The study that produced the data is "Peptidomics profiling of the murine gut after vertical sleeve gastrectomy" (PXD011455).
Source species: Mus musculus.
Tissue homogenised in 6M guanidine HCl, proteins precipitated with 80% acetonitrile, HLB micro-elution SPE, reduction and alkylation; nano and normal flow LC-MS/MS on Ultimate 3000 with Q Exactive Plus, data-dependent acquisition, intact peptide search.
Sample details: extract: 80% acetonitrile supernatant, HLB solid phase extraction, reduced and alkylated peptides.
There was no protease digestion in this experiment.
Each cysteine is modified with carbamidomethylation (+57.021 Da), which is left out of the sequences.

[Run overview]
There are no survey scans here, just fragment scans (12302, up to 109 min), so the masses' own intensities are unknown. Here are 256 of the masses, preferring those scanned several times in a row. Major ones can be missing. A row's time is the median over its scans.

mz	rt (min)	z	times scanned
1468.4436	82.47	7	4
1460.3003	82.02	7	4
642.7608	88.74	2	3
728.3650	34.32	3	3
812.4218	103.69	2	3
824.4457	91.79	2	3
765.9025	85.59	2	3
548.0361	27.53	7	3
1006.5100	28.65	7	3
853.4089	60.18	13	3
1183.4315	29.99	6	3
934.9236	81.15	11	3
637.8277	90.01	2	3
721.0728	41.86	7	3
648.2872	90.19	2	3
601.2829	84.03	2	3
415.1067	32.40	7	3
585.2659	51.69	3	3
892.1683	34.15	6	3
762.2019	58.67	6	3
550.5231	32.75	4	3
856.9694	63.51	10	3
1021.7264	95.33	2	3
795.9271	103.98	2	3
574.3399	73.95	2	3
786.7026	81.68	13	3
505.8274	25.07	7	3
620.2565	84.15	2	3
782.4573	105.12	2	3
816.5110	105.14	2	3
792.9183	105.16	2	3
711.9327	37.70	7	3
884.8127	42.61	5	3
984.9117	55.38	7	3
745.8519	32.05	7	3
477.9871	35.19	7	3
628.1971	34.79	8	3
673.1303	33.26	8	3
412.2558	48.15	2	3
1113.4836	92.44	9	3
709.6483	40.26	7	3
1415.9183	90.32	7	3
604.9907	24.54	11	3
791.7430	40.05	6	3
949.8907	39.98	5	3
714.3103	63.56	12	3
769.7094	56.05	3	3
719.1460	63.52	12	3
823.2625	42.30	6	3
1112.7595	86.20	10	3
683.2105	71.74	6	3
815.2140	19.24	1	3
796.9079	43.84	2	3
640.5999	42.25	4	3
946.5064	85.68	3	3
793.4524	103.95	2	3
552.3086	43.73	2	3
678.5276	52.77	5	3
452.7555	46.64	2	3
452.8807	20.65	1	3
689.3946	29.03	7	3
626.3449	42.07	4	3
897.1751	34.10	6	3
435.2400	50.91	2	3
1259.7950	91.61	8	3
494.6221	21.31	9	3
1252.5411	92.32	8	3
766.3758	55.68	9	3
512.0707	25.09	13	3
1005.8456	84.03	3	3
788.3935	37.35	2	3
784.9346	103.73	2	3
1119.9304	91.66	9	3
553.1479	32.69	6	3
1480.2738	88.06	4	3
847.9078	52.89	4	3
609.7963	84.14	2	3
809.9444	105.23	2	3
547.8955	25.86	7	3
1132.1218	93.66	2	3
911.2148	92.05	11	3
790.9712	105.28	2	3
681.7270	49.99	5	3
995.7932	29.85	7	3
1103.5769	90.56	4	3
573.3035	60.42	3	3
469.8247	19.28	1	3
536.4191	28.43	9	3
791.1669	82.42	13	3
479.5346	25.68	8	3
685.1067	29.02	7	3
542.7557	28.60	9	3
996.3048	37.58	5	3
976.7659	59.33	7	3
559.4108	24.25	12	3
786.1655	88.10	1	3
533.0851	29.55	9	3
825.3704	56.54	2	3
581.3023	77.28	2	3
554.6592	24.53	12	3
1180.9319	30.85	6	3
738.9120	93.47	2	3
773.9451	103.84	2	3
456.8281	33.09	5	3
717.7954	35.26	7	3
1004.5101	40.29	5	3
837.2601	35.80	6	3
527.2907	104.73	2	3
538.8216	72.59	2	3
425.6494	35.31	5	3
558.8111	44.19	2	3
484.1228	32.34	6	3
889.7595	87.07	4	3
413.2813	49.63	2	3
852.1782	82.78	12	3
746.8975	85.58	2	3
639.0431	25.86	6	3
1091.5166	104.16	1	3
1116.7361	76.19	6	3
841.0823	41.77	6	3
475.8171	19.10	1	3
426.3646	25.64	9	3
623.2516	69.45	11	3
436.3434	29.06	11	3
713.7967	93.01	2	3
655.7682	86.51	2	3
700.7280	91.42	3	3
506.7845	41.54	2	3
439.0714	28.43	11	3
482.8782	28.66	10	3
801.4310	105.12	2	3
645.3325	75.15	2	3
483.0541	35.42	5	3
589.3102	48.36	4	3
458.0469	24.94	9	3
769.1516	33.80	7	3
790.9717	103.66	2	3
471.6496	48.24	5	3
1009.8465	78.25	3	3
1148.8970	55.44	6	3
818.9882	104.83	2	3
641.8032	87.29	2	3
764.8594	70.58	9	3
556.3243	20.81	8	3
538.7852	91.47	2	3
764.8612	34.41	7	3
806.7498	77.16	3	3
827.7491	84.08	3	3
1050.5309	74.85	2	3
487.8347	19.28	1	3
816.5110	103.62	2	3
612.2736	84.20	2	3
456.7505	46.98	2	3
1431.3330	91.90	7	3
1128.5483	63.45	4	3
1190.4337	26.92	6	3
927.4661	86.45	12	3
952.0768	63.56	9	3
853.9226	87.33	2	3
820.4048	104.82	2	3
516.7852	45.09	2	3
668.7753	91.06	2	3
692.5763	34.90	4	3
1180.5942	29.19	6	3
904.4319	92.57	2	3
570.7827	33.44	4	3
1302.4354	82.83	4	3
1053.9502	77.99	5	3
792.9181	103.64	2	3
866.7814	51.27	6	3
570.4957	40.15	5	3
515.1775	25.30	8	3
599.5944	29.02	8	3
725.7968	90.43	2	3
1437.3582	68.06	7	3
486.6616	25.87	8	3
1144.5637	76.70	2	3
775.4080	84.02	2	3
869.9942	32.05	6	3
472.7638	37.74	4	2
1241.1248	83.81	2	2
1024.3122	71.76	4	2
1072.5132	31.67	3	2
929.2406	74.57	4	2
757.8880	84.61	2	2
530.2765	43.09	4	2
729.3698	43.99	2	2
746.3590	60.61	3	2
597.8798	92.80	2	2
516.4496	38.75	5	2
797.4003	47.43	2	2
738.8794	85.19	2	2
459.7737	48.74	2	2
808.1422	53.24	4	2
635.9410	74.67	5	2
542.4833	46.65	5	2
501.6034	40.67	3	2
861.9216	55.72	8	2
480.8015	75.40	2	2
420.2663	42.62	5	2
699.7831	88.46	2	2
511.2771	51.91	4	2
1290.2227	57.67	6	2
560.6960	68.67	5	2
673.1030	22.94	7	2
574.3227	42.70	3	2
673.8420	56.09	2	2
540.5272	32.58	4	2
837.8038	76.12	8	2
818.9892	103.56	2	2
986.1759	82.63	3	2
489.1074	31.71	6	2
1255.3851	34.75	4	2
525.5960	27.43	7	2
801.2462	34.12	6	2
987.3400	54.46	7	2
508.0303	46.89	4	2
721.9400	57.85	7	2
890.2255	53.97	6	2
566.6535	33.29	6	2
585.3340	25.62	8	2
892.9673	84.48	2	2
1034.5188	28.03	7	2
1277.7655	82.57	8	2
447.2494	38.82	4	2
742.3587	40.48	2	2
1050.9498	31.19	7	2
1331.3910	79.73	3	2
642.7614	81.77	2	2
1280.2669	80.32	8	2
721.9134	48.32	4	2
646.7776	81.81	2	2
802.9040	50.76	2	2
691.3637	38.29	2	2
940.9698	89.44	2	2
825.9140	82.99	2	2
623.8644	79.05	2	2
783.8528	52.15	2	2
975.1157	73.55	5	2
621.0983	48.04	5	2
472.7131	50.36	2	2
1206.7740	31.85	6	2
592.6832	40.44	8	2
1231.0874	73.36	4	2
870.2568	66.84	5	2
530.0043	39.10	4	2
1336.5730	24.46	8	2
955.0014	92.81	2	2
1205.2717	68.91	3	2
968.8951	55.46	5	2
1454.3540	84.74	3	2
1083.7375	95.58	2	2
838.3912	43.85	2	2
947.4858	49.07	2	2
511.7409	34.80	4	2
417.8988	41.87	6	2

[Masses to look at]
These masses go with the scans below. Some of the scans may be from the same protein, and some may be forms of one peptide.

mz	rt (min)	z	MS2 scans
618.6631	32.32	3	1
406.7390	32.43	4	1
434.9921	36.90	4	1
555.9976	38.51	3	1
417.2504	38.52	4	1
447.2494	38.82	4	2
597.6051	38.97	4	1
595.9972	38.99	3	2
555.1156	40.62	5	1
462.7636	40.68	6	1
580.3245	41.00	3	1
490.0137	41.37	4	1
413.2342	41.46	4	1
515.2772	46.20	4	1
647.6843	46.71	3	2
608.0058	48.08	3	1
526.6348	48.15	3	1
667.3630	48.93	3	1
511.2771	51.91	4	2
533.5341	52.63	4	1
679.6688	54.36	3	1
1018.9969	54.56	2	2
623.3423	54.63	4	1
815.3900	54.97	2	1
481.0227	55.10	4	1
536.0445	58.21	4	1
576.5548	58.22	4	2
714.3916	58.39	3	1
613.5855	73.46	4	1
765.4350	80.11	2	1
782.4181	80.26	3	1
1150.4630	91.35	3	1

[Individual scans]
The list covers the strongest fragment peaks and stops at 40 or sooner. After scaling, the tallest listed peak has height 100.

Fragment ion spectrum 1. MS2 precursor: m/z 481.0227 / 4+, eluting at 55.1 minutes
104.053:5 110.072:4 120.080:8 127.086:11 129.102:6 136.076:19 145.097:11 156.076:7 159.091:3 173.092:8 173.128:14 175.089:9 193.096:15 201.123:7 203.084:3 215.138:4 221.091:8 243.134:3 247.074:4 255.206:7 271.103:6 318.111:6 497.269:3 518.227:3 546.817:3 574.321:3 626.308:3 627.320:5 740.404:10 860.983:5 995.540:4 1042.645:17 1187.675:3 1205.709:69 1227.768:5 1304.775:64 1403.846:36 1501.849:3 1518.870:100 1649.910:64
What each peak is:
1042.65 → y_9
1205.71 → y_10
1304.78 → y_11
1403.85 → y_12
1518.87 → y_13
1649.91 → y_14
860.98 → y_15 2+
201.12 → b_2
518.23 → b_5
215.14 → y_2-H2O
1501.85 → y_13-NH3
173.13 → a_2
145.10 → int(TA-CO)
173.09 → int(TA)
175.09 → int(AM-CO)
203.08 → int(AM)
247.07 → int(MD)
318.11 → int(AMD)
104.05 → imm M
136.08 → imm Y
Hits: {"VTAMDVVYALKRQGRTL": 0.99}
Source protein: Histone H4 (H4c1, P62806)

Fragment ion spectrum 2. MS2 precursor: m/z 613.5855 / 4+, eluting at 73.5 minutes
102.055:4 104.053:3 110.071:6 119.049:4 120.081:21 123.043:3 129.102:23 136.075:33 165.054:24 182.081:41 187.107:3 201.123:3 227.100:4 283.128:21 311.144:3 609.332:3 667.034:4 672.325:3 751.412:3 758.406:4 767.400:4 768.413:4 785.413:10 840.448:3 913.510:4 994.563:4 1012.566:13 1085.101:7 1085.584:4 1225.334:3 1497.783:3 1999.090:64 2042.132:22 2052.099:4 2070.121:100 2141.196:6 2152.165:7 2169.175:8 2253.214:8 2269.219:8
What each peak is:
182.08 → y_1
283.13 → y_2
672.33 → b_6
785.41 → b_7
913.51 → b_8
1012.57 → b_9
758.41 → b_13 2+
1999.09 → b_17
667.03 → b_17 3+
2070.12 → b_18
2169.18 → b_19
1085.10 → b_19 2+
767.40 → b_7-H2O
994.56 → b_9-H2O
1497.78 → b_13-H2O
2052.10 → b_18-H2O
2152.17 → b_19-NH3
2253.21 → b_20-NH3
102.06 → a_1
2042.13 → a_18
2141.20 → a_19
609.33 → precursor-NH3 4+
201.12 → int(VT)
120.08 → imm F
136.08 → imm Y
Hits: {"EETRGVLKVFLENVIRDAVTY": 0.90}
Source protein: Histone H4 (H4c1, P62806)

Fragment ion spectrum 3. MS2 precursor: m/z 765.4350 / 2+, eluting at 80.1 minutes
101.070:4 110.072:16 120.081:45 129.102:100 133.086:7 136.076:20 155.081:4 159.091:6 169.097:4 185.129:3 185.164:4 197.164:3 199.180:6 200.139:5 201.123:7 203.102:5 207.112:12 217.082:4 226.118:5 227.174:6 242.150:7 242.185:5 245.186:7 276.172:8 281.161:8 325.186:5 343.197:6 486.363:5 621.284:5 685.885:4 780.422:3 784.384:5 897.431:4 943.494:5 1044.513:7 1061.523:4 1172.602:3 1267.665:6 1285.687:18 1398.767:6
What each peak is:
245.19 → y_2
486.36 → y_4
242.15 → b_2
343.20 → b_3
621.28 → b_5
897.43 → b_7
1044.51 → b_8
1172.60 → b_9
1285.69 → b_10
1398.77 → b_11
227.17 → y_2-H2O
325.19 → b_3-H2O
1267.67 → b_10-H2O
120.08 → imm F
136.08 → imm Y
Hits: {"[Acetyl]-AKTYDYLFKLLL": 0.99}
Source protein: Ras-related protein Rab-8A (Rab8a, P55258) (or a close relative)

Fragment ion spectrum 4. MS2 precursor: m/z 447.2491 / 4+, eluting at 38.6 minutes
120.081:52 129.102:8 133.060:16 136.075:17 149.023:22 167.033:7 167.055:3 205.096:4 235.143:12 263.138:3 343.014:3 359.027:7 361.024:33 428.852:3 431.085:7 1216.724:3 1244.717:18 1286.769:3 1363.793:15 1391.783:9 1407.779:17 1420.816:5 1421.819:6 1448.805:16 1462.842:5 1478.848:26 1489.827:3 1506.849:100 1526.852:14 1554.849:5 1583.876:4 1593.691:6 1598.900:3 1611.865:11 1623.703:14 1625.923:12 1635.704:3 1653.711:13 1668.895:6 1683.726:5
What each peak is:
133.06 → y_2
263.14 → b_2
1286.77 → b_11
1506.85 → b_13
1668.90 → y_15-H2O
1489.83 → b_13-NH3
235.14 → a_2
205.10 → int(GF)
120.08 → imm F
136.08 → imm Y
Hits: {"VYALKRQGRTLYGFGG": 0.90}
Source protein: Histone H4 (H4c1, P62806)

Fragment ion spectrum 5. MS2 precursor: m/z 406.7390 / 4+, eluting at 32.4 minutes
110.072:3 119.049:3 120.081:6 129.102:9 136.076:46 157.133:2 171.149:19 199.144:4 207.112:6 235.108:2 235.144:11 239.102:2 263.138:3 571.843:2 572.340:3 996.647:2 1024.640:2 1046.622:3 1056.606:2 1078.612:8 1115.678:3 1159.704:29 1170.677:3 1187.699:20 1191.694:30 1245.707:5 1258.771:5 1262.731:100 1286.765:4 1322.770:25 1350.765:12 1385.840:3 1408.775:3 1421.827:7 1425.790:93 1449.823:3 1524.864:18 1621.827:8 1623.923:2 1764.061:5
What each peak is:
239.10 → y_2
1078.61 → y_9
1191.69 → y_10
1262.73 → y_11
1425.79 → y_12
1524.86 → y_13
199.14 → b_2
1385.84 → b_12
1245.71 → y_11-NH3
1408.78 → y_12-NH3
171.15 → a_2
1623.92 → precursor
207.11 → int(YA-CO)
235.11 → int(YA)
235.14 → int(VY-CO)
263.14 → int(VY)
136.08 → imm Y
Hits: {"VVYALKRQGRTLYG": 0.90}
Source protein: Histone H4 (H4c1, P62806)

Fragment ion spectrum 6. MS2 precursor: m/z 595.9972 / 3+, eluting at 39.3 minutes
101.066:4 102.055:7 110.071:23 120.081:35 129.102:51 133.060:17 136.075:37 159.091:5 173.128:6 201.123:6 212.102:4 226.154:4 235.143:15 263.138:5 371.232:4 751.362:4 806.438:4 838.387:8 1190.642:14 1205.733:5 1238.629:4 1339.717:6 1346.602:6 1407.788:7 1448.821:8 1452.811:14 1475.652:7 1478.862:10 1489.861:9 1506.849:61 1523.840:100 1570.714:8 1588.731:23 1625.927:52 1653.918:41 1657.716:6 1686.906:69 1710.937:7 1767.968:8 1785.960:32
Same neutral mass as scan 4, in a different charge state. Recurring here: that scan's b_2, b_13 and y_2.
What each peak is:
133.06 → y_2
1339.72 → y_12
1452.81 → y_13
1523.84 → y_14
1686.91 → y_15
263.14 → b_2
1506.85 → b_13
1653.92 → b_14
1710.94 → b_15
235.14 → a_2
1478.86 → a_13
1625.93 → a_14
1785.96 → precursor
120.08 → imm F
136.08 → imm Y
Hits: {"VYALKRQGRTLYGFGG": 0.90}
Source protein: Histone H4 (H4c1, P62806)

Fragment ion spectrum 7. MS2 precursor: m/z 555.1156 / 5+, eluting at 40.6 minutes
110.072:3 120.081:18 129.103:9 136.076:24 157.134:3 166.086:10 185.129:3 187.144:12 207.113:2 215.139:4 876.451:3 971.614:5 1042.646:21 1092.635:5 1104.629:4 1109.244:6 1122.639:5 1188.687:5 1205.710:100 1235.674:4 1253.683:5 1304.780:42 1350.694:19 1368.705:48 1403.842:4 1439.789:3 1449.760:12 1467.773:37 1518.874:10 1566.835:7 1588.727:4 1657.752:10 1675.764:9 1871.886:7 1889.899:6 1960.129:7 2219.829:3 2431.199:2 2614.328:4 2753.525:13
Compared with scan 1, this peptide measures about 850.48 Da heavier. The peaks in common include scan 1's y_9, y_10, y_11, y_12 and y_13. Shifted by that mass: that scan's b_5 to 1368.71 (b_12 here).
What each peak is:
971.61 → y_8
1042.65 → y_9
1205.71 → y_10
1304.78 → y_11
1403.84 → y_12
1518.87 → y_13
1122.64 → b_10
1253.68 → b_11
1368.71 → b_12
1467.77 → b_13
1566.84 → b_14
215.14 → y_2-H2O
1188.69 → y_10-NH3
1104.63 → b_10-H2O
1235.67 → b_11-H2O
1350.69 → b_12-H2O
1449.76 → b_13-H2O
157.13 → int(AL-CO)
185.13 → int(AL)
110.07 → imm H
136.08 → imm Y
Hits: {"EHAKRKTVTAMDVVYALKRQGRTL": 0.90}
Source protein: Histone H4 (H4c1, P62806)

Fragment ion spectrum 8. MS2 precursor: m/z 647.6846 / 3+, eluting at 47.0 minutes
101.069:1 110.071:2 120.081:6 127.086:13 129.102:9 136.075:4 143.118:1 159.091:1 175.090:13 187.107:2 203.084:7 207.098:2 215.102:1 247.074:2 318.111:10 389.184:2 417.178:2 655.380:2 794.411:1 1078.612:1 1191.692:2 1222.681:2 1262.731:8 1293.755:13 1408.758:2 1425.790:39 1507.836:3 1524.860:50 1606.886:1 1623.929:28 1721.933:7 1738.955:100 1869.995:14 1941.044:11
Relative to scan 5, this peptide measures about 317.11 Da heavier. The peaks in common include scan 5's y_9, y_10, y_11, y_12 and y_13.
What each peak is:
794.41 → y_7
1078.61 → y_9
1191.69 → y_10
1262.73 → y_11
1425.79 → y_12
1524.86 → y_13
1623.93 → y_14
1738.96 → y_15
1870.00 → y_16
203.08 → b_2
318.11 → b_3
417.18 → b_4
1408.76 → y_12-NH3
1507.84 → y_13-NH3
1721.93 → y_15-NH3
175.09 → a_2
389.18 → a_4
1941.04 → precursor
187.11 → int(DV-CO)
215.10 → int(DV)
247.07 → int(MD)
136.08 → imm Y
Hits: {"AMDVVYALKRQGRTLYG": 0.99}
Source protein: Histone H4 (H4c1, P62806)

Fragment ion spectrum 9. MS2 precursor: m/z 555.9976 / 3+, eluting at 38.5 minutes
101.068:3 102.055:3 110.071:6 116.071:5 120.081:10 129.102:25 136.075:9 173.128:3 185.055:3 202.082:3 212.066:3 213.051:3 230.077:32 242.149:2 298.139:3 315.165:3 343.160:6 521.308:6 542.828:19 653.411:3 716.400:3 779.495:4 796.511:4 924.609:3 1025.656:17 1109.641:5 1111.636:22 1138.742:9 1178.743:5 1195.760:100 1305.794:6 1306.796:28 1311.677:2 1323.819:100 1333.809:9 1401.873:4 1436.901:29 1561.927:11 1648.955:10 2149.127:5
What each peak is:
796.51 → y_7
924.61 → y_8
1025.66 → y_9
1138.74 → y_10
1195.76 → y_11
1323.82 → y_12
1436.90 → y_13
230.08 → b_2
343.16 → b_3
1178.74 → y_11-NH3
1306.80 → y_12-NH3
653.41 → y_12-H2O 2+
212.07 → b_2-H2O
213.05 → b_2-NH3
202.08 → a_2
315.17 → a_3
242.15 → int(IQ)
Hits: {"DNIQGITKPAIRRLA": 0.99}
Source protein: Histone H4 (H4c1, P62806)

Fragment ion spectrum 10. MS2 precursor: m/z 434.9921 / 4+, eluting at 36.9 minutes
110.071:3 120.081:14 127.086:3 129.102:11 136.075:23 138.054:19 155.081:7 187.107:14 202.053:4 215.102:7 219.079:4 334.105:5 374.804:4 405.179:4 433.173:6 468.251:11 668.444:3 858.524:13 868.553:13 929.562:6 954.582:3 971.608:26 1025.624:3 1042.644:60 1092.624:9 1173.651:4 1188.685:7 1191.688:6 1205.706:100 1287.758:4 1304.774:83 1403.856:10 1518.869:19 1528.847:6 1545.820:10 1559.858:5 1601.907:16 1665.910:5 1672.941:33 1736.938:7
Against scan 1, the neutral mass is about 184.12 Da lighter. Shared peaks include scan 1's y_9, y_10, y_11 and y_13. Shifted by that mass: scan 1's b_5 to 334.11 (b_3 here).
What each peak is:
858.52 → y_7
971.61 → y_8
1042.64 → y_9
1205.71 → y_10
1304.77 → y_11
1518.87 → y_13
1665.91 → y_14
219.08 → b_2
334.11 → b_3
433.17 → b_4
954.58 → y_8-NH3
1025.62 → y_9-NH3
1188.69 → y_10-NH3
1287.76 → y_11-NH3
1601.91 → y_14-CH4SO
155.08 → b_2-CH4SO
405.18 → a_4
1736.94 → precursor
187.11 → int(DV-CO)
215.10 → int(DV)
136.08 → imm Y
Hits: {"AM[Oxidation]DVVYALKRQGRTL": 0.99}
Source protein: Histone H4 (H4c1, P62806)

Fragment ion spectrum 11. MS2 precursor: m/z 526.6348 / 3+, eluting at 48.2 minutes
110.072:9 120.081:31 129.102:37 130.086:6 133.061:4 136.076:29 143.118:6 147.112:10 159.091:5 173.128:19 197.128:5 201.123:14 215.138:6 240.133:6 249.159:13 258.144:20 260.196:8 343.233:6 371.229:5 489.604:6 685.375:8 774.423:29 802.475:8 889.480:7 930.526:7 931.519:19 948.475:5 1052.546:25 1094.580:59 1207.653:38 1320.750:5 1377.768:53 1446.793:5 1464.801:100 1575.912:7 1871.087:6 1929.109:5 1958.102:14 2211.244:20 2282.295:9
What each peak is:
147.11 → y_1
260.20 → y_2
802.48 → y_7
931.52 → y_8
1094.58 → y_9
1320.75 → y_11
1377.77 → y_12
1464.80 → y_13
201.12 → b_2
258.14 → b_3
371.23 → b_4
129.10 → y_1-H2O
130.09 → y_1-NH3
1446.79 → y_13-H2O
240.13 → b_3-H2O
173.13 → a_2
343.23 → a_4
136.08 → imm Y
Hits: {"ISGLIYEETRGVLK": 0.99}
Source protein: Histone H4 (H4c1, P62806)

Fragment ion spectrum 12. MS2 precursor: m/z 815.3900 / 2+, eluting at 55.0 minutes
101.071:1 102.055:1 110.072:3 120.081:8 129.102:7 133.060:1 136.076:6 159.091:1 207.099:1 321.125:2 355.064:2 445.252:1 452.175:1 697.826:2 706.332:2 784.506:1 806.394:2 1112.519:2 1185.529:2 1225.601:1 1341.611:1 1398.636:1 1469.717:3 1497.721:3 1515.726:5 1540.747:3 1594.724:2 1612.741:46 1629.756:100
What each peak is:
133.06 → y_1
445.25 → y_4
321.13 → b_2
1185.53 → b_9
1341.61 → b_10
1398.64 → b_11
1497.72 → b_12
1469.72 → a_12
806.39 → precursor-H2O 2+
1629.76 → precursor
102.06 → imm E
120.08 → imm F
136.08 → imm Y
Hits: {"[Acetyl]-MFLTRSEYDRGVN": 0.90}
Source protein: Proteasome subunit alpha type-5 (Psma5, Q9Z2U1)

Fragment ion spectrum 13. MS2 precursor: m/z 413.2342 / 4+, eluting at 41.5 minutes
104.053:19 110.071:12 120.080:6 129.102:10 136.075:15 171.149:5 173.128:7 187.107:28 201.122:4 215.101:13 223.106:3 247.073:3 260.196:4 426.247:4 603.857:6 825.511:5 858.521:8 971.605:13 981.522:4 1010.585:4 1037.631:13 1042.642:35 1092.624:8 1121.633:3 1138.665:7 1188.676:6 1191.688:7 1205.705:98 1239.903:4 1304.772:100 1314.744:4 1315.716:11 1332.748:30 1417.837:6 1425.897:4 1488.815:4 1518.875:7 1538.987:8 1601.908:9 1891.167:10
Compared with scan 1, the neutral mass is about 271.15 Da lighter. The peaks in common include scan 1's y_9, y_10, y_11 and y_13. Moved by the same mass: scan 1's b_5 to 247.07 (b_2 here).
What each peak is:
858.52 → y_7
971.61 → y_8
1042.64 → y_9
1205.71 → y_10
1304.77 → y_11
1518.88 → y_13
247.07 → b_2
1188.68 → y_10-NH3
187.11 → int(DV-CO)
215.10 → int(DV)
104.05 → imm M
136.08 → imm Y
Hits: {"MDVVYALKRQGRTL": 0.99}
Source protein: Histone H4 (H4c1, P62806)

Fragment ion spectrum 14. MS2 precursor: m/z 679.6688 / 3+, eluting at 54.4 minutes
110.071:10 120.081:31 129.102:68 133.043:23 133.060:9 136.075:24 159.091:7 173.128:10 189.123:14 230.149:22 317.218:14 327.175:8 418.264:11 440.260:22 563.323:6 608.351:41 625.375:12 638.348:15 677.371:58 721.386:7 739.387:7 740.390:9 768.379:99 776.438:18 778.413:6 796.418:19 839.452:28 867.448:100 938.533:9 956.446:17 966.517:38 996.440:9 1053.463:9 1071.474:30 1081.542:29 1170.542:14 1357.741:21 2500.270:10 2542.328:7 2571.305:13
What each peak is:
189.12 → y_2
317.22 → y_3
418.26 → y_4
638.35 → y_6
796.42 → y_8
956.45 → y_9
1071.47 → y_10
1170.54 → y_11
327.18 → b_3
440.26 → b_4
608.35 → b_6
768.38 → b_7
867.45 → b_8
966.52 → b_9
1081.54 → b_10
563.32 → y_5-H2O
721.39 → y_7-H2O
778.41 → y_8-H2O
1053.46 → y_10-H2O
740.39 → a_7
839.45 → a_8
230.15 → int(TK)
133.04 → imm C(cam)
136.08 → imm Y
Hits: {"[Acetyl]-AGRLPACVVDCGTGYTKLG": 0.99}
Source protein: Actin-related protein 3 (Actr3, Q99JY9)

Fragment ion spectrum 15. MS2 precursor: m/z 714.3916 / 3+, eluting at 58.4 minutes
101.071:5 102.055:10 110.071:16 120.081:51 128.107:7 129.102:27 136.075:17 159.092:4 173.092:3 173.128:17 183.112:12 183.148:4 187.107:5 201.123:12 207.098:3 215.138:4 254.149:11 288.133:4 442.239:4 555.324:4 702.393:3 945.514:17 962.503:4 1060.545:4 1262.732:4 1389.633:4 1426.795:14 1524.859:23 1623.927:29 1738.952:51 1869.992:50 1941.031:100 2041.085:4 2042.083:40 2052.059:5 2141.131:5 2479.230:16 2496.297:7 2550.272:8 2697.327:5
Compared with scan 8, this peptide measures about 200.12 Da heavier. Recurring here: that scan's y_11, y_13, y_14, y_15 and y_16.
What each peak is:
1262.73 → y_11
1524.86 → y_13
1623.93 → y_14
1738.95 → y_15
1869.99 → y_16
1941.03 → y_17
2042.08 → y_18
201.12 → b_2
962.50 → y_17-NH3 2+
183.11 → b_2-H2O
254.15 → b_3-H2O
173.13 → a_2
173.09 → int(TA)
215.14 → int(TL)
101.07 → imm Q
136.08 → imm Y
Hits: {"VTAMDVVYALKRQGRTLYG": 0.90}
Source protein: Histone H4 (H4c1, P62806)

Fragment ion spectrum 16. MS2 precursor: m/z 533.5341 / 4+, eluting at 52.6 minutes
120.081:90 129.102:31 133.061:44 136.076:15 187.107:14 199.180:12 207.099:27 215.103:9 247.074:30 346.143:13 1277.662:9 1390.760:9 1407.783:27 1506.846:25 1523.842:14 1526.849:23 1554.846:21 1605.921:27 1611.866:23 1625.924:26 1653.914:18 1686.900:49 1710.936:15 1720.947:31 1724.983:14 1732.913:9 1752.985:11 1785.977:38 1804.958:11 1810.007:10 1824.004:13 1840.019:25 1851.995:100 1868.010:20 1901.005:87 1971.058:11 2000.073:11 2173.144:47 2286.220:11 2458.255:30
Compared with scan 6, this peptide measures about 345.14 Da heavier. The peaks in common include that scan's y_2, y_14 and y_15. Shifted by that mass: that scan's b_13 to 1852.00 (b_16 here).
What each peak is:
133.06 → y_2
1523.84 → y_14
1686.90 → y_15
1785.98 → y_16
2000.07 → y_18
247.07 → b_2
346.14 → b_3
1852.00 → b_16
1868.01 → y_17-NH3
1824.00 → a_16
187.11 → int(DV-CO)
215.10 → int(DV)
120.08 → imm F
136.08 → imm Y
Hits: {"MDVVYALKRQGRTLYGFGG": 0.90}
Source protein: Histone H4 (H4c1, P62806)

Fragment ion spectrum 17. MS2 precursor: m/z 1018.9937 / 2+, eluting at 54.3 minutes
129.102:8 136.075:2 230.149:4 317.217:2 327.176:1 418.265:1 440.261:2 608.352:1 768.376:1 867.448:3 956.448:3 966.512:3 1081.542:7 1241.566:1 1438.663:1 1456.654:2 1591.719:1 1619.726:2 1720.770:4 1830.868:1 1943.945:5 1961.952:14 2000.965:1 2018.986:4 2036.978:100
Same neutral mass as scan 14, at another charge and at about the same time. Recurring here: scan 14's b_6, b_7, b_8, b_9, b_10, y_3, y_4 and y_9.
What each peak is:
317.22 → y_3
418.27 → y_4
956.45 → y_9
327.18 → b_3
440.26 → b_4
608.35 → b_6
768.38 → b_7
867.45 → b_8
966.51 → b_9
1081.54 → b_10
1241.57 → b_11
1456.65 → b_14
1619.73 → b_15
1720.77 → b_16
1961.95 → b_18
1438.66 → b_14-H2O
1830.87 → b_17-H2O
1943.95 → b_18-H2O
2036.98 → precursor
136.08 → imm Y
Hits: {"[Acetyl]-AGRLPACVVDCGTGYTKLG": 0.99}
Source protein: Actin-related protein 3 (Actr3, Q99JY9)

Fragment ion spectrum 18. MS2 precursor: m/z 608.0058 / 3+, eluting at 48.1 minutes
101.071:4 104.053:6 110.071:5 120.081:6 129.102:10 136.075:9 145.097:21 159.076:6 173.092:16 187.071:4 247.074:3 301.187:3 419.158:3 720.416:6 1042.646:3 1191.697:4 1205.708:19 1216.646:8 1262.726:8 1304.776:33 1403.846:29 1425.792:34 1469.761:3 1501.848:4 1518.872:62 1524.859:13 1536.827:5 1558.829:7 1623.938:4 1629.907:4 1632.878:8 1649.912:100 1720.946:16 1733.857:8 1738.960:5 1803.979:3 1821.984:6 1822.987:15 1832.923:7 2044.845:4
Against scan 1, the neutral mass is about 99.07 Da lighter. Shared peaks include that scan's y_9, y_10, y_11, y_12, y_13 and y_14. Moved by the same mass: that scan's b_5 to 419.16 (b_4 here).
What each peak is:
1042.65 → y_9
1205.71 → y_10
1304.78 → y_11
1403.85 → y_12
1518.87 → y_13
1649.91 → y_14
1720.95 → y_15
173.09 → b_2
419.16 → b_4
1501.85 → y_13-NH3
1632.88 → y_14-NH3
145.10 → a_2
247.07 → int(MD)
101.07 → imm Q
104.05 → imm M
136.08 → imm Y
Hits: {"TAMDVVYALKRQGRTL": 0.90}
Source protein: Histone H4 (H4c1, P62806)

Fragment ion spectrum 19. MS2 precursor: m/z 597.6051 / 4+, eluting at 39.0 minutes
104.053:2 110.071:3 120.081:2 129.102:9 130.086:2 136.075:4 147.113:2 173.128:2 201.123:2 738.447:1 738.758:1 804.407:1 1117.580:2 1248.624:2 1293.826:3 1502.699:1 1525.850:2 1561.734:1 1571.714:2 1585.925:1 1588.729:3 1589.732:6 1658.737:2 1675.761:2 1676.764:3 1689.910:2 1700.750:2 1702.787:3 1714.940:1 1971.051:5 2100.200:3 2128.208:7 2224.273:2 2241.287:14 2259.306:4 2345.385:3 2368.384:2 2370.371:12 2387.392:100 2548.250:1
What each peak is:
147.11 → y_1
1293.83 → b_12
1585.93 → b_14
2128.21 → b_19
2241.29 → b_20
129.10 → y_1-H2O
130.09 → y_1-NH3
2224.27 → b_20-NH3
2100.20 → a_19
2387.39 → precursor
136.08 → imm Y
Hits: {"RRGGVKRISGLIYEETRGVLK": 0.90}
Source protein: Histone H4 (H4c1, P62806)

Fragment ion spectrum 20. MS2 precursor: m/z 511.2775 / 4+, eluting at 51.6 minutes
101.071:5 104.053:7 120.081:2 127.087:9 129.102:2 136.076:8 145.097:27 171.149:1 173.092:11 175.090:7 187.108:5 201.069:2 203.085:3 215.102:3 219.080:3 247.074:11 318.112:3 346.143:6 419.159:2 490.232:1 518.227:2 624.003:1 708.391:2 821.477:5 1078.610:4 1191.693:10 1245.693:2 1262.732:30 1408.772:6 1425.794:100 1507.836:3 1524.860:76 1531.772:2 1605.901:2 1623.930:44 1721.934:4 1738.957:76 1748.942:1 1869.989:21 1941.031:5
Compared with scan 15, this peptide measures about 99.07 Da lighter. Recurring here: scan 15's y_11, y_13, y_14, y_15, y_16 and y_17.
What each peak is:
1078.61 → y_9
1191.69 → y_10
1262.73 → y_11
1425.79 → y_12
1524.86 → y_13
1623.93 → y_14
1738.96 → y_15
1869.99 → y_16
624.00 → y_16 3+
1941.03 → y_17
173.09 → b_2
419.16 → b_4
518.23 → b_5
1245.69 → y_11-NH3
1408.77 → y_12-NH3
1507.84 → y_13-NH3
1721.93 → y_15-NH3
145.10 → a_2
490.23 → a_5
175.09 → int(AM-CO)
187.11 → int(DV-CO)
203.09 → int(AM)
215.10 → int(DV)
219.08 → int(MD-CO)
247.07 → int(MD)
318.11 → int(AMD)
346.14 → int(MDV)
101.07 → imm Q
104.05 → imm M
136.08 → imm Y
Hits: {"TAMDVVYALKRQGRTLYG": 0.99}
Source protein: Histone H4 (H4c1, P62806)

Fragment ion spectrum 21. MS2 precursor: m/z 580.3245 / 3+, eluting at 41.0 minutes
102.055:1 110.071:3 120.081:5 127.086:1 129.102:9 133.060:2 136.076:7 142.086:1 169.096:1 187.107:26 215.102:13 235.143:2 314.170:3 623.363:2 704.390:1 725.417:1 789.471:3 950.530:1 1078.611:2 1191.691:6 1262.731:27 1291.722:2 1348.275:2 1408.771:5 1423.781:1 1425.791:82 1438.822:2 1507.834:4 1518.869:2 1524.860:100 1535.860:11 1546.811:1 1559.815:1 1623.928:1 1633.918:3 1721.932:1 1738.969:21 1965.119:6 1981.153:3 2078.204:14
Compared with scan 5, this peptide measures about 115.02 Da heavier. The peaks in common include that scan's y_9, y_10, y_11, y_12 and y_13. Moved by the same mass: that scan's b_2 to 314.17 (b_3 here).
What each peak is:
1078.61 → y_9
1191.69 → y_10
1262.73 → y_11
1425.79 → y_12
1524.86 → y_13
1623.93 → y_14
215.10 → b_2
314.17 → b_3
1408.77 → y_12-NH3
704.39 → y_12-H2O 2+
1507.83 → y_13-NH3
187.11 → a_2
136.08 → imm Y
Hits: {"DVVYALKRQGRTLYG": 0.99}
Source protein: Histone H4 (H4c1, P62806)

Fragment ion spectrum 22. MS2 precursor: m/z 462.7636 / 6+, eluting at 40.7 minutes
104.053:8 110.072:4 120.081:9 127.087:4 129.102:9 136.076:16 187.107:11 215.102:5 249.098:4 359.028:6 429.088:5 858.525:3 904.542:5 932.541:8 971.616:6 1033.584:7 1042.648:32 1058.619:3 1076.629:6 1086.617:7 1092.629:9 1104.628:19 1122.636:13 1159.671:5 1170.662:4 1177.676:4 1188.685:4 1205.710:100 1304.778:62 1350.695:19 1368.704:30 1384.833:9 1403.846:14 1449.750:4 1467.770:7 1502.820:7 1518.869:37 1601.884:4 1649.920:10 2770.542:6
Same neutral mass as scan 7, in a different charge state and at about the same time. Shared peaks include that scan's b_12, b_13, y_8, y_9, y_10, y_11, y_12 and y_13.
What each peak is:
858.53 → y_7
971.62 → y_8
1042.65 → y_9
1205.71 → y_10
1304.78 → y_11
1403.85 → y_12
1518.87 → y_13
1649.92 → y_14
1122.64 → b_10
1368.70 → b_12
1467.77 → b_13
1188.69 → y_10-NH3
249.10 → b_2-H2O
932.54 → b_8-H2O
1033.58 → b_9-H2O
1104.63 → b_10-H2O
1350.70 → b_12-H2O
1449.75 → b_13-H2O
187.11 → int(DV-CO)
215.10 → int(DV)
104.05 → imm M
110.07 → imm H
136.08 → imm Y
Hits: {"EHAKRKTVTAMDVVYALKRQGRTL": 0.90}
Source protein: Histone H4 (H4c1, P62806)

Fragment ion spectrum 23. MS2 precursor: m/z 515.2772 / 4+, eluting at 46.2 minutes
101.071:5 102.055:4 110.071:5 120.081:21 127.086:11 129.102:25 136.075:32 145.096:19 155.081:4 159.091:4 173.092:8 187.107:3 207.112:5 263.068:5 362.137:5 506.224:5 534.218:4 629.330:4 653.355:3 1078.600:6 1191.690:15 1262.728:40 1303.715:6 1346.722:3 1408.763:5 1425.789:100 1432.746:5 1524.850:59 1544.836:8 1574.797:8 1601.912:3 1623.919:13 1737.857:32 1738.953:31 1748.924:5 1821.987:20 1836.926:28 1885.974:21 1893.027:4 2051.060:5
Relative to scan 20, this peptide measures about 16.00 Da heavier. The peaks in common include scan 20's b_2, y_9, y_10, y_11, y_12, y_13, y_14 and y_15. Shifted by that mass, divided by the ion's charge: scan 20's b_5 to 534.22, y_16 to 1885.97, y_16 3+ to 629.33.
What each peak is:
1078.60 → y_9
1191.69 → y_10
1262.73 → y_11
1425.79 → y_12
1524.85 → y_13
1623.92 → y_14
1738.95 → y_15
1885.97 → y_16
629.33 → y_16 3+
173.09 → b_2
534.22 → b_5
1408.76 → y_12-NH3
1821.99 → y_16-CH4SO
1893.03 → y_17-CH4SO
155.08 → b_2-H2O
145.10 → a_2
506.22 → a_5
263.07 → int(M[Oxidation]D)
362.14 → int(M[Oxidation]DV)
101.07 → imm Q
136.08 → imm Y
Hits: {"TAM[Oxidation]DVVYALKRQGRTLYG": 0.90}
Source protein: Histone H4 (H4c1, P62806)

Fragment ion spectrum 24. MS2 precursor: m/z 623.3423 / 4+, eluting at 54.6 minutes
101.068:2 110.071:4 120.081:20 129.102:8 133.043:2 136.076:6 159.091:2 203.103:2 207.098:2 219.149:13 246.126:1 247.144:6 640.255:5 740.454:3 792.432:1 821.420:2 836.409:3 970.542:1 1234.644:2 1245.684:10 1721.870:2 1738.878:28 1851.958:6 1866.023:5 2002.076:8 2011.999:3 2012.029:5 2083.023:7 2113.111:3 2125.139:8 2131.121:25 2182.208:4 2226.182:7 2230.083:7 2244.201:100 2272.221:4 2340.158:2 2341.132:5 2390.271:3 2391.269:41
What each peak is:
740.45 → y_6
970.54 → y_8
1234.64 → y_10
2002.08 → y_17
2131.12 → y_18
2244.20 → y_19
2391.27 → y_20
247.14 → b_2
2113.11 → y_18-H2O
219.15 → a_2
110.07 → imm H
120.08 → imm F
136.08 → imm Y
Hits: {"VFLENVIRDAVTYTEHAKRKT": 0.90}
Source protein: Histone H4 (H4c1, P62806)

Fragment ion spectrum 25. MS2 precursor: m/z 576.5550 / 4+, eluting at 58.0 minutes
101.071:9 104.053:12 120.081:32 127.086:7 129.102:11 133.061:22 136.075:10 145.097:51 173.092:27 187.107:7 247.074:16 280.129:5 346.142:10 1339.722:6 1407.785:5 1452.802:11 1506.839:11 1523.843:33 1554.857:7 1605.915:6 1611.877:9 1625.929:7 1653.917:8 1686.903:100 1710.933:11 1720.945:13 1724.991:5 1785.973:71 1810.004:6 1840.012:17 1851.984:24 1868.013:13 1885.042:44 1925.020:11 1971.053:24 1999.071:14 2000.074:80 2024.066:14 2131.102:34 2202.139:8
Against scan 16, this peptide measures about 172.08 Da heavier. The peaks in common include that scan's y_2, y_14, y_15, y_16 and y_18. Shifted by that mass: scan 16's b_16 to 2024.07 (b_18 here).
What each peak is:
133.06 → y_2
280.13 → y_3
1339.72 → y_12
1452.80 → y_13
1523.84 → y_14
1686.90 → y_15
1785.97 → y_16
1885.04 → y_17
2000.07 → y_18
2131.10 → y_19
2202.14 → y_20
173.09 → b_2
2024.07 → b_18
1868.01 → y_17-NH3
145.10 → a_2
247.07 → int(MD)
346.14 → int(MDV)
101.07 → imm Q
104.05 → imm M
120.08 → imm F
136.08 → imm Y
Hits: {"TAMDVVYALKRQGRTLYGFGG": 0.99}
Source protein: Histone H4 (H4c1, P62806)

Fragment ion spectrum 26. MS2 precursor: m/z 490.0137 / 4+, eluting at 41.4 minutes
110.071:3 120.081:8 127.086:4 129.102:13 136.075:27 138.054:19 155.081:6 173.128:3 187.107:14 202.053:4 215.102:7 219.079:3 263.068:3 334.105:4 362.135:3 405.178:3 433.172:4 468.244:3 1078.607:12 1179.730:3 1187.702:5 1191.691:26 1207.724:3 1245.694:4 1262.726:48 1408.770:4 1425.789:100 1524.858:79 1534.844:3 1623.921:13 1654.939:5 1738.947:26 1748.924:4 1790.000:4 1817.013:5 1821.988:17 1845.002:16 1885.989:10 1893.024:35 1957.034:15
Relative to scan 8, this peptide measures about 15.99 Da heavier. Recurring here: that scan's y_9, y_10, y_11, y_12, y_13, y_14 and y_15. Moved by the same mass: scan 8's b_2 to 219.08, b_3 to 334.11, b_4 to 433.17, y_16 to 1885.99.
What each peak is:
1078.61 → y_9
1191.69 → y_10
1262.73 → y_11
1425.79 → y_12
1524.86 → y_13
1623.92 → y_14
1738.95 → y_15
1885.99 → y_16
219.08 → b_2
334.11 → b_3
433.17 → b_4
1245.69 → y_11-NH3
1408.77 → y_12-NH3
1821.99 → y_16-CH4SO
155.08 → b_2-CH4SO
468.24 → b_5-CH4SO
1654.94 → b_15-CH4SO
405.18 → a_4
1957.03 → precursor
187.11 → int(DV-CO)
215.10 → int(DV)
263.07 → int(M[Oxidation]D)
362.14 → int(M[Oxidation]DV)
136.08 → imm Y
Hits: {"AM[Oxidation]DVVYALKRQGRTLYG": 0.99}
Source protein: Histone H4 (H4c1, P62806)

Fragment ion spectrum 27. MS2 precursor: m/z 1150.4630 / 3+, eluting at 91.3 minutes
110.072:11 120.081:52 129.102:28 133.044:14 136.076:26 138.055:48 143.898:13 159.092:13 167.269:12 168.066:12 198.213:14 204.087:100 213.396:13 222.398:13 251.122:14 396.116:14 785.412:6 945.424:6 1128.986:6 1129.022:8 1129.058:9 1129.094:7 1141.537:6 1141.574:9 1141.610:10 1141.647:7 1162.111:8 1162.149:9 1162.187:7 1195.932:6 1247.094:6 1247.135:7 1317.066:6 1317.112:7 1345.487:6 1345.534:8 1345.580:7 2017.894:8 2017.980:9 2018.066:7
What each peak is: -
Hits: not identified

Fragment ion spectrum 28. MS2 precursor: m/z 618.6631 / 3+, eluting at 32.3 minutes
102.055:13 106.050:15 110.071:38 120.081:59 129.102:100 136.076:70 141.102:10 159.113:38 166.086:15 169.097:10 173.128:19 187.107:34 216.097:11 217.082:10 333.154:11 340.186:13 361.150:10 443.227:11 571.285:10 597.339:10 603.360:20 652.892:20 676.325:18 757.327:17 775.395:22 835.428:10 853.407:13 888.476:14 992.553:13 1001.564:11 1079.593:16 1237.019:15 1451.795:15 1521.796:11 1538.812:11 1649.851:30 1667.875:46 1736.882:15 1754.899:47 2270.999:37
What each peak is:
106.05 → y_1
676.33 → y_6
775.40 → y_7
888.48 → y_8
1001.56 → y_9
1667.88 → y_16
1754.90 → y_17
187.11 → b_2
853.41 → b_9
1079.59 → b_11
216.10 → y_2-H2O
217.08 → y_2-NH3
1649.85 → y_16-H2O
1736.88 → y_17-H2O
169.10 → b_2-H2O
159.11 → a_2
443.23 → int(KDQA)
110.07 → imm H
Hits: {"VSSGGQHTVLLVKDQAQS": 0.90}
Source protein: Regulator of chromosome condensation (Rcc1, Q8VE37)

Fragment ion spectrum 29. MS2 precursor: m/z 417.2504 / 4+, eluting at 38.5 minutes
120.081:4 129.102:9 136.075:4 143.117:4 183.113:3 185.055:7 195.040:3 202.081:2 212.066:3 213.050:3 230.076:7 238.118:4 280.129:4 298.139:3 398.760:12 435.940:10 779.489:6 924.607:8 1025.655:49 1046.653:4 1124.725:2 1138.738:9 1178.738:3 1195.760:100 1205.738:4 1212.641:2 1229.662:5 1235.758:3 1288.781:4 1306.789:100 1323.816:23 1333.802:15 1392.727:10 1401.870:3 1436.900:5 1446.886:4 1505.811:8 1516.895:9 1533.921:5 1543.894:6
Same neutral mass as scan 9, in a different charge state and at about the same time. The peaks in common include scan 9's b_2, y_8, y_9, y_10, y_11, y_12 and y_13.
What each peak is:
398.76 → y_7 2+
924.61 → y_8
1025.66 → y_9
1138.74 → y_10
1195.76 → y_11
1323.82 → y_12
1436.90 → y_13
230.08 → b_2
779.49 → y_7-NH3
1178.74 → y_11-NH3
1306.79 → y_12-NH3
1533.92 → y_14-NH3
212.07 → b_2-H2O
213.05 → b_2-NH3
202.08 → a_2
Hits: {"DNIQGITKPAIRRLA": 0.99}
Source protein: Histone H4 (H4c1, P62806)

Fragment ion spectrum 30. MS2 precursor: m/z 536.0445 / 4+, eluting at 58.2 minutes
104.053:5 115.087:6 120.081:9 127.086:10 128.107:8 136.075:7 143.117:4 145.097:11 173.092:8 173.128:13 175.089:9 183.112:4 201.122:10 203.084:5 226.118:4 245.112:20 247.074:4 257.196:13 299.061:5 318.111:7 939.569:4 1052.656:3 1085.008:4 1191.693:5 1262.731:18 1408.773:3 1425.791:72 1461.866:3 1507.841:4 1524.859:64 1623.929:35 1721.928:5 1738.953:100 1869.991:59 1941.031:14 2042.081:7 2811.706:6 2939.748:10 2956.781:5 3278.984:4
The same neutral mass as scan 15, at another charge and at about the same time. Shared peaks include that scan's b_2, y_11, y_13, y_14, y_15, y_16, y_17 and y_18.
What each peak is:
1191.69 → y_10
1262.73 → y_11
1425.79 → y_12
1524.86 → y_13
1623.93 → y_14
1738.95 → y_15
1869.99 → y_16
1941.03 → y_17
2042.08 → y_18
201.12 → b_2
1408.77 → y_12-NH3
1507.84 → y_13-NH3
1721.93 → y_15-NH3
183.11 → b_2-H2O
173.13 → a_2
145.10 → int(TA-CO)
173.09 → int(TA)
175.09 → int(AM-CO)
203.08 → int(AM)
247.07 → int(MD)
318.11 → int(AMD)
104.05 → imm M
136.08 → imm Y
Hits: {"VTAMDVVYALKRQGRTLYG": 0.99}
Source protein: Histone H4 (H4c1, P62806)

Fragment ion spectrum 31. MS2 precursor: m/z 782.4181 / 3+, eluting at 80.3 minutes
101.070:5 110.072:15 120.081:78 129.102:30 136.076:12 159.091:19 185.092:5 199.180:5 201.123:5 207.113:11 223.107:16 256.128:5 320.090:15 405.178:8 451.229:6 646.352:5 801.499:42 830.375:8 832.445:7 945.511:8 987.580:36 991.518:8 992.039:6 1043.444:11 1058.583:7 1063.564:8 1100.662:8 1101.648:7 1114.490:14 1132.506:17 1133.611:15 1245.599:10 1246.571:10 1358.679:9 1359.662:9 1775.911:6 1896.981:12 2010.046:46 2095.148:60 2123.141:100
What each peak is:
223.11 → y_2
801.50 → y_7
987.58 → y_8
1100.66 → y_9
830.38 → b_7
1132.51 → b_11
1245.60 → b_12
1358.68 → b_13
1896.98 → b_17
2010.05 → b_18
2123.14 → b_19
1043.44 → b_10-H2O
1114.49 → b_11-H2O
2095.15 → a_19
120.08 → imm F
159.09 → imm W
Hits: {"[Acetyl]-SLCERAASGSALLWPRVLLFG": 0.90}
Source protein: Isoamyl acetate-hydrolyzing esterase 1 homolog (Iah1, Q9DB29)

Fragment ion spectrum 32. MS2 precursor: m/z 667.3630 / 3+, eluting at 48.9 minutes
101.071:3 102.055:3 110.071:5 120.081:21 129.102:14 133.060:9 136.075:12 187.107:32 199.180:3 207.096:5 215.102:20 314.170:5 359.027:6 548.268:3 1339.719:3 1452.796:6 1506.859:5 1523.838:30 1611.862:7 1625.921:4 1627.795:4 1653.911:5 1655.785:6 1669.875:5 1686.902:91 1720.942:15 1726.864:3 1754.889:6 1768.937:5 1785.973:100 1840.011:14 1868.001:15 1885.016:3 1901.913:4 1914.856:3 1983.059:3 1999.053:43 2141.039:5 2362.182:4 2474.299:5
Compared with scan 16, this peptide measures about 131.04 Da lighter. Recurring here: scan 16's y_2, y_14, y_15 and y_16. Shifted by that mass: that scan's b_3 to 215.10 (b_2 here), b_16 to 1720.94 (b_15 here).
What each peak is:
133.06 → y_2
1339.72 → y_12
1452.80 → y_13
1523.84 → y_14
1686.90 → y_15
1785.97 → y_16
215.10 → b_2
314.17 → b_3
548.27 → b_5
1720.94 → b_15
1868.00 → b_16
1669.88 → y_15-NH3
1768.94 → y_16-NH3
187.11 → a_2
1840.01 → a_16
101.07 → imm Q
120.08 → imm F
136.08 → imm Y
Hits: {"DVVYALKRQGRTLYGFGG": 0.90}
Source protein: Histone H4 (H4c1, P62806)

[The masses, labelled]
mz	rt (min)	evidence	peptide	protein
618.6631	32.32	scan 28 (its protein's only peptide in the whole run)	VSSGGQHTVLLVKDQAQS	Rcc1 (rests on one peptide)
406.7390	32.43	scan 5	VVYALKRQGRTLYG	H4c1
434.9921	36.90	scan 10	AM[Oxidation]DVVYALKRQGRTL	H4c1
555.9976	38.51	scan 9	DNIQGITKPAIRRLA	H4c1
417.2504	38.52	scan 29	DNIQGITKPAIRRLA	H4c1
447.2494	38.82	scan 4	VYALKRQGRTLYGFGG	H4c1
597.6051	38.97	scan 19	RRGGVKRISGLIYEETRGVLK	H4c1
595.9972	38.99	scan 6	VYALKRQGRTLYGFGG	H4c1
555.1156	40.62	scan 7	EHAKRKTVTAMDVVYALKRQGRTL	H4c1
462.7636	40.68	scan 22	EHAKRKTVTAMDVVYALKRQGRTL	H4c1
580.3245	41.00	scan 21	DVVYALKRQGRTLYG	H4c1
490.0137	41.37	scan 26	AM[Oxidation]DVVYALKRQGRTLYG	H4c1
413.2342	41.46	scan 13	MDVVYALKRQGRTL	H4c1
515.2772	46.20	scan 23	TAM[Oxidation]DVVYALKRQGRTLYG	H4c1
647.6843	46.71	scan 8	AMDVVYALKRQGRTLYG	H4c1
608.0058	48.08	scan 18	TAMDVVYALKRQGRTL	H4c1
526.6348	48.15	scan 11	ISGLIYEETRGVLK	H4c1
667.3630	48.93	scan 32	DVVYALKRQGRTLYGFGG	H4c1
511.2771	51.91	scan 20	TAMDVVYALKRQGRTLYG	H4c1
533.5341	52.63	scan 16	MDVVYALKRQGRTLYGFGG	H4c1
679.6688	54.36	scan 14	[Acetyl]-AGRLPACVVDCGTGYTKLG	Actr3
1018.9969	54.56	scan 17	[Acetyl]-AGRLPACVVDCGTGYTKLG	Actr3
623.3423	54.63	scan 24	VFLENVIRDAVTYTEHAKRKT	H4c1
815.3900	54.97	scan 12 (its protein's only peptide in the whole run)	[Acetyl]-MFLTRSEYDRGVN	Psma5 (rests on one peptide)
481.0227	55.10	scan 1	VTAMDVVYALKRQGRTL	H4c1
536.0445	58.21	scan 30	VTAMDVVYALKRQGRTLYG	H4c1
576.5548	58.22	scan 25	TAMDVVYALKRQGRTLYGFGG	H4c1
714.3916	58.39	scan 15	VTAMDVVYALKRQGRTLYG	H4c1
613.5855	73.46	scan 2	EETRGVLKVFLENVIRDAVTY	H4c1
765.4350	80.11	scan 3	[Acetyl]-AKTYDYLFKLLL	Rab8a (or a close relative)
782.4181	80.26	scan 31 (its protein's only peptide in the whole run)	[Acetyl]-SLCERAASGSALLWPRVLLFG	Iah1 (rests on one peptide)
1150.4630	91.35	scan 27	unknown	-

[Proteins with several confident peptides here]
- Scans 1, 2, 4, 5, 6, 7, 8, 9, 10, 11, 13, 15, 16, 18, 19, 20, 21, 22, 23, 24, 25, 26, 29, 30 and 32: 19 peptides of Histone H4 (H4c1, P62806). These scans cover residues 25-103 of its 103 residues.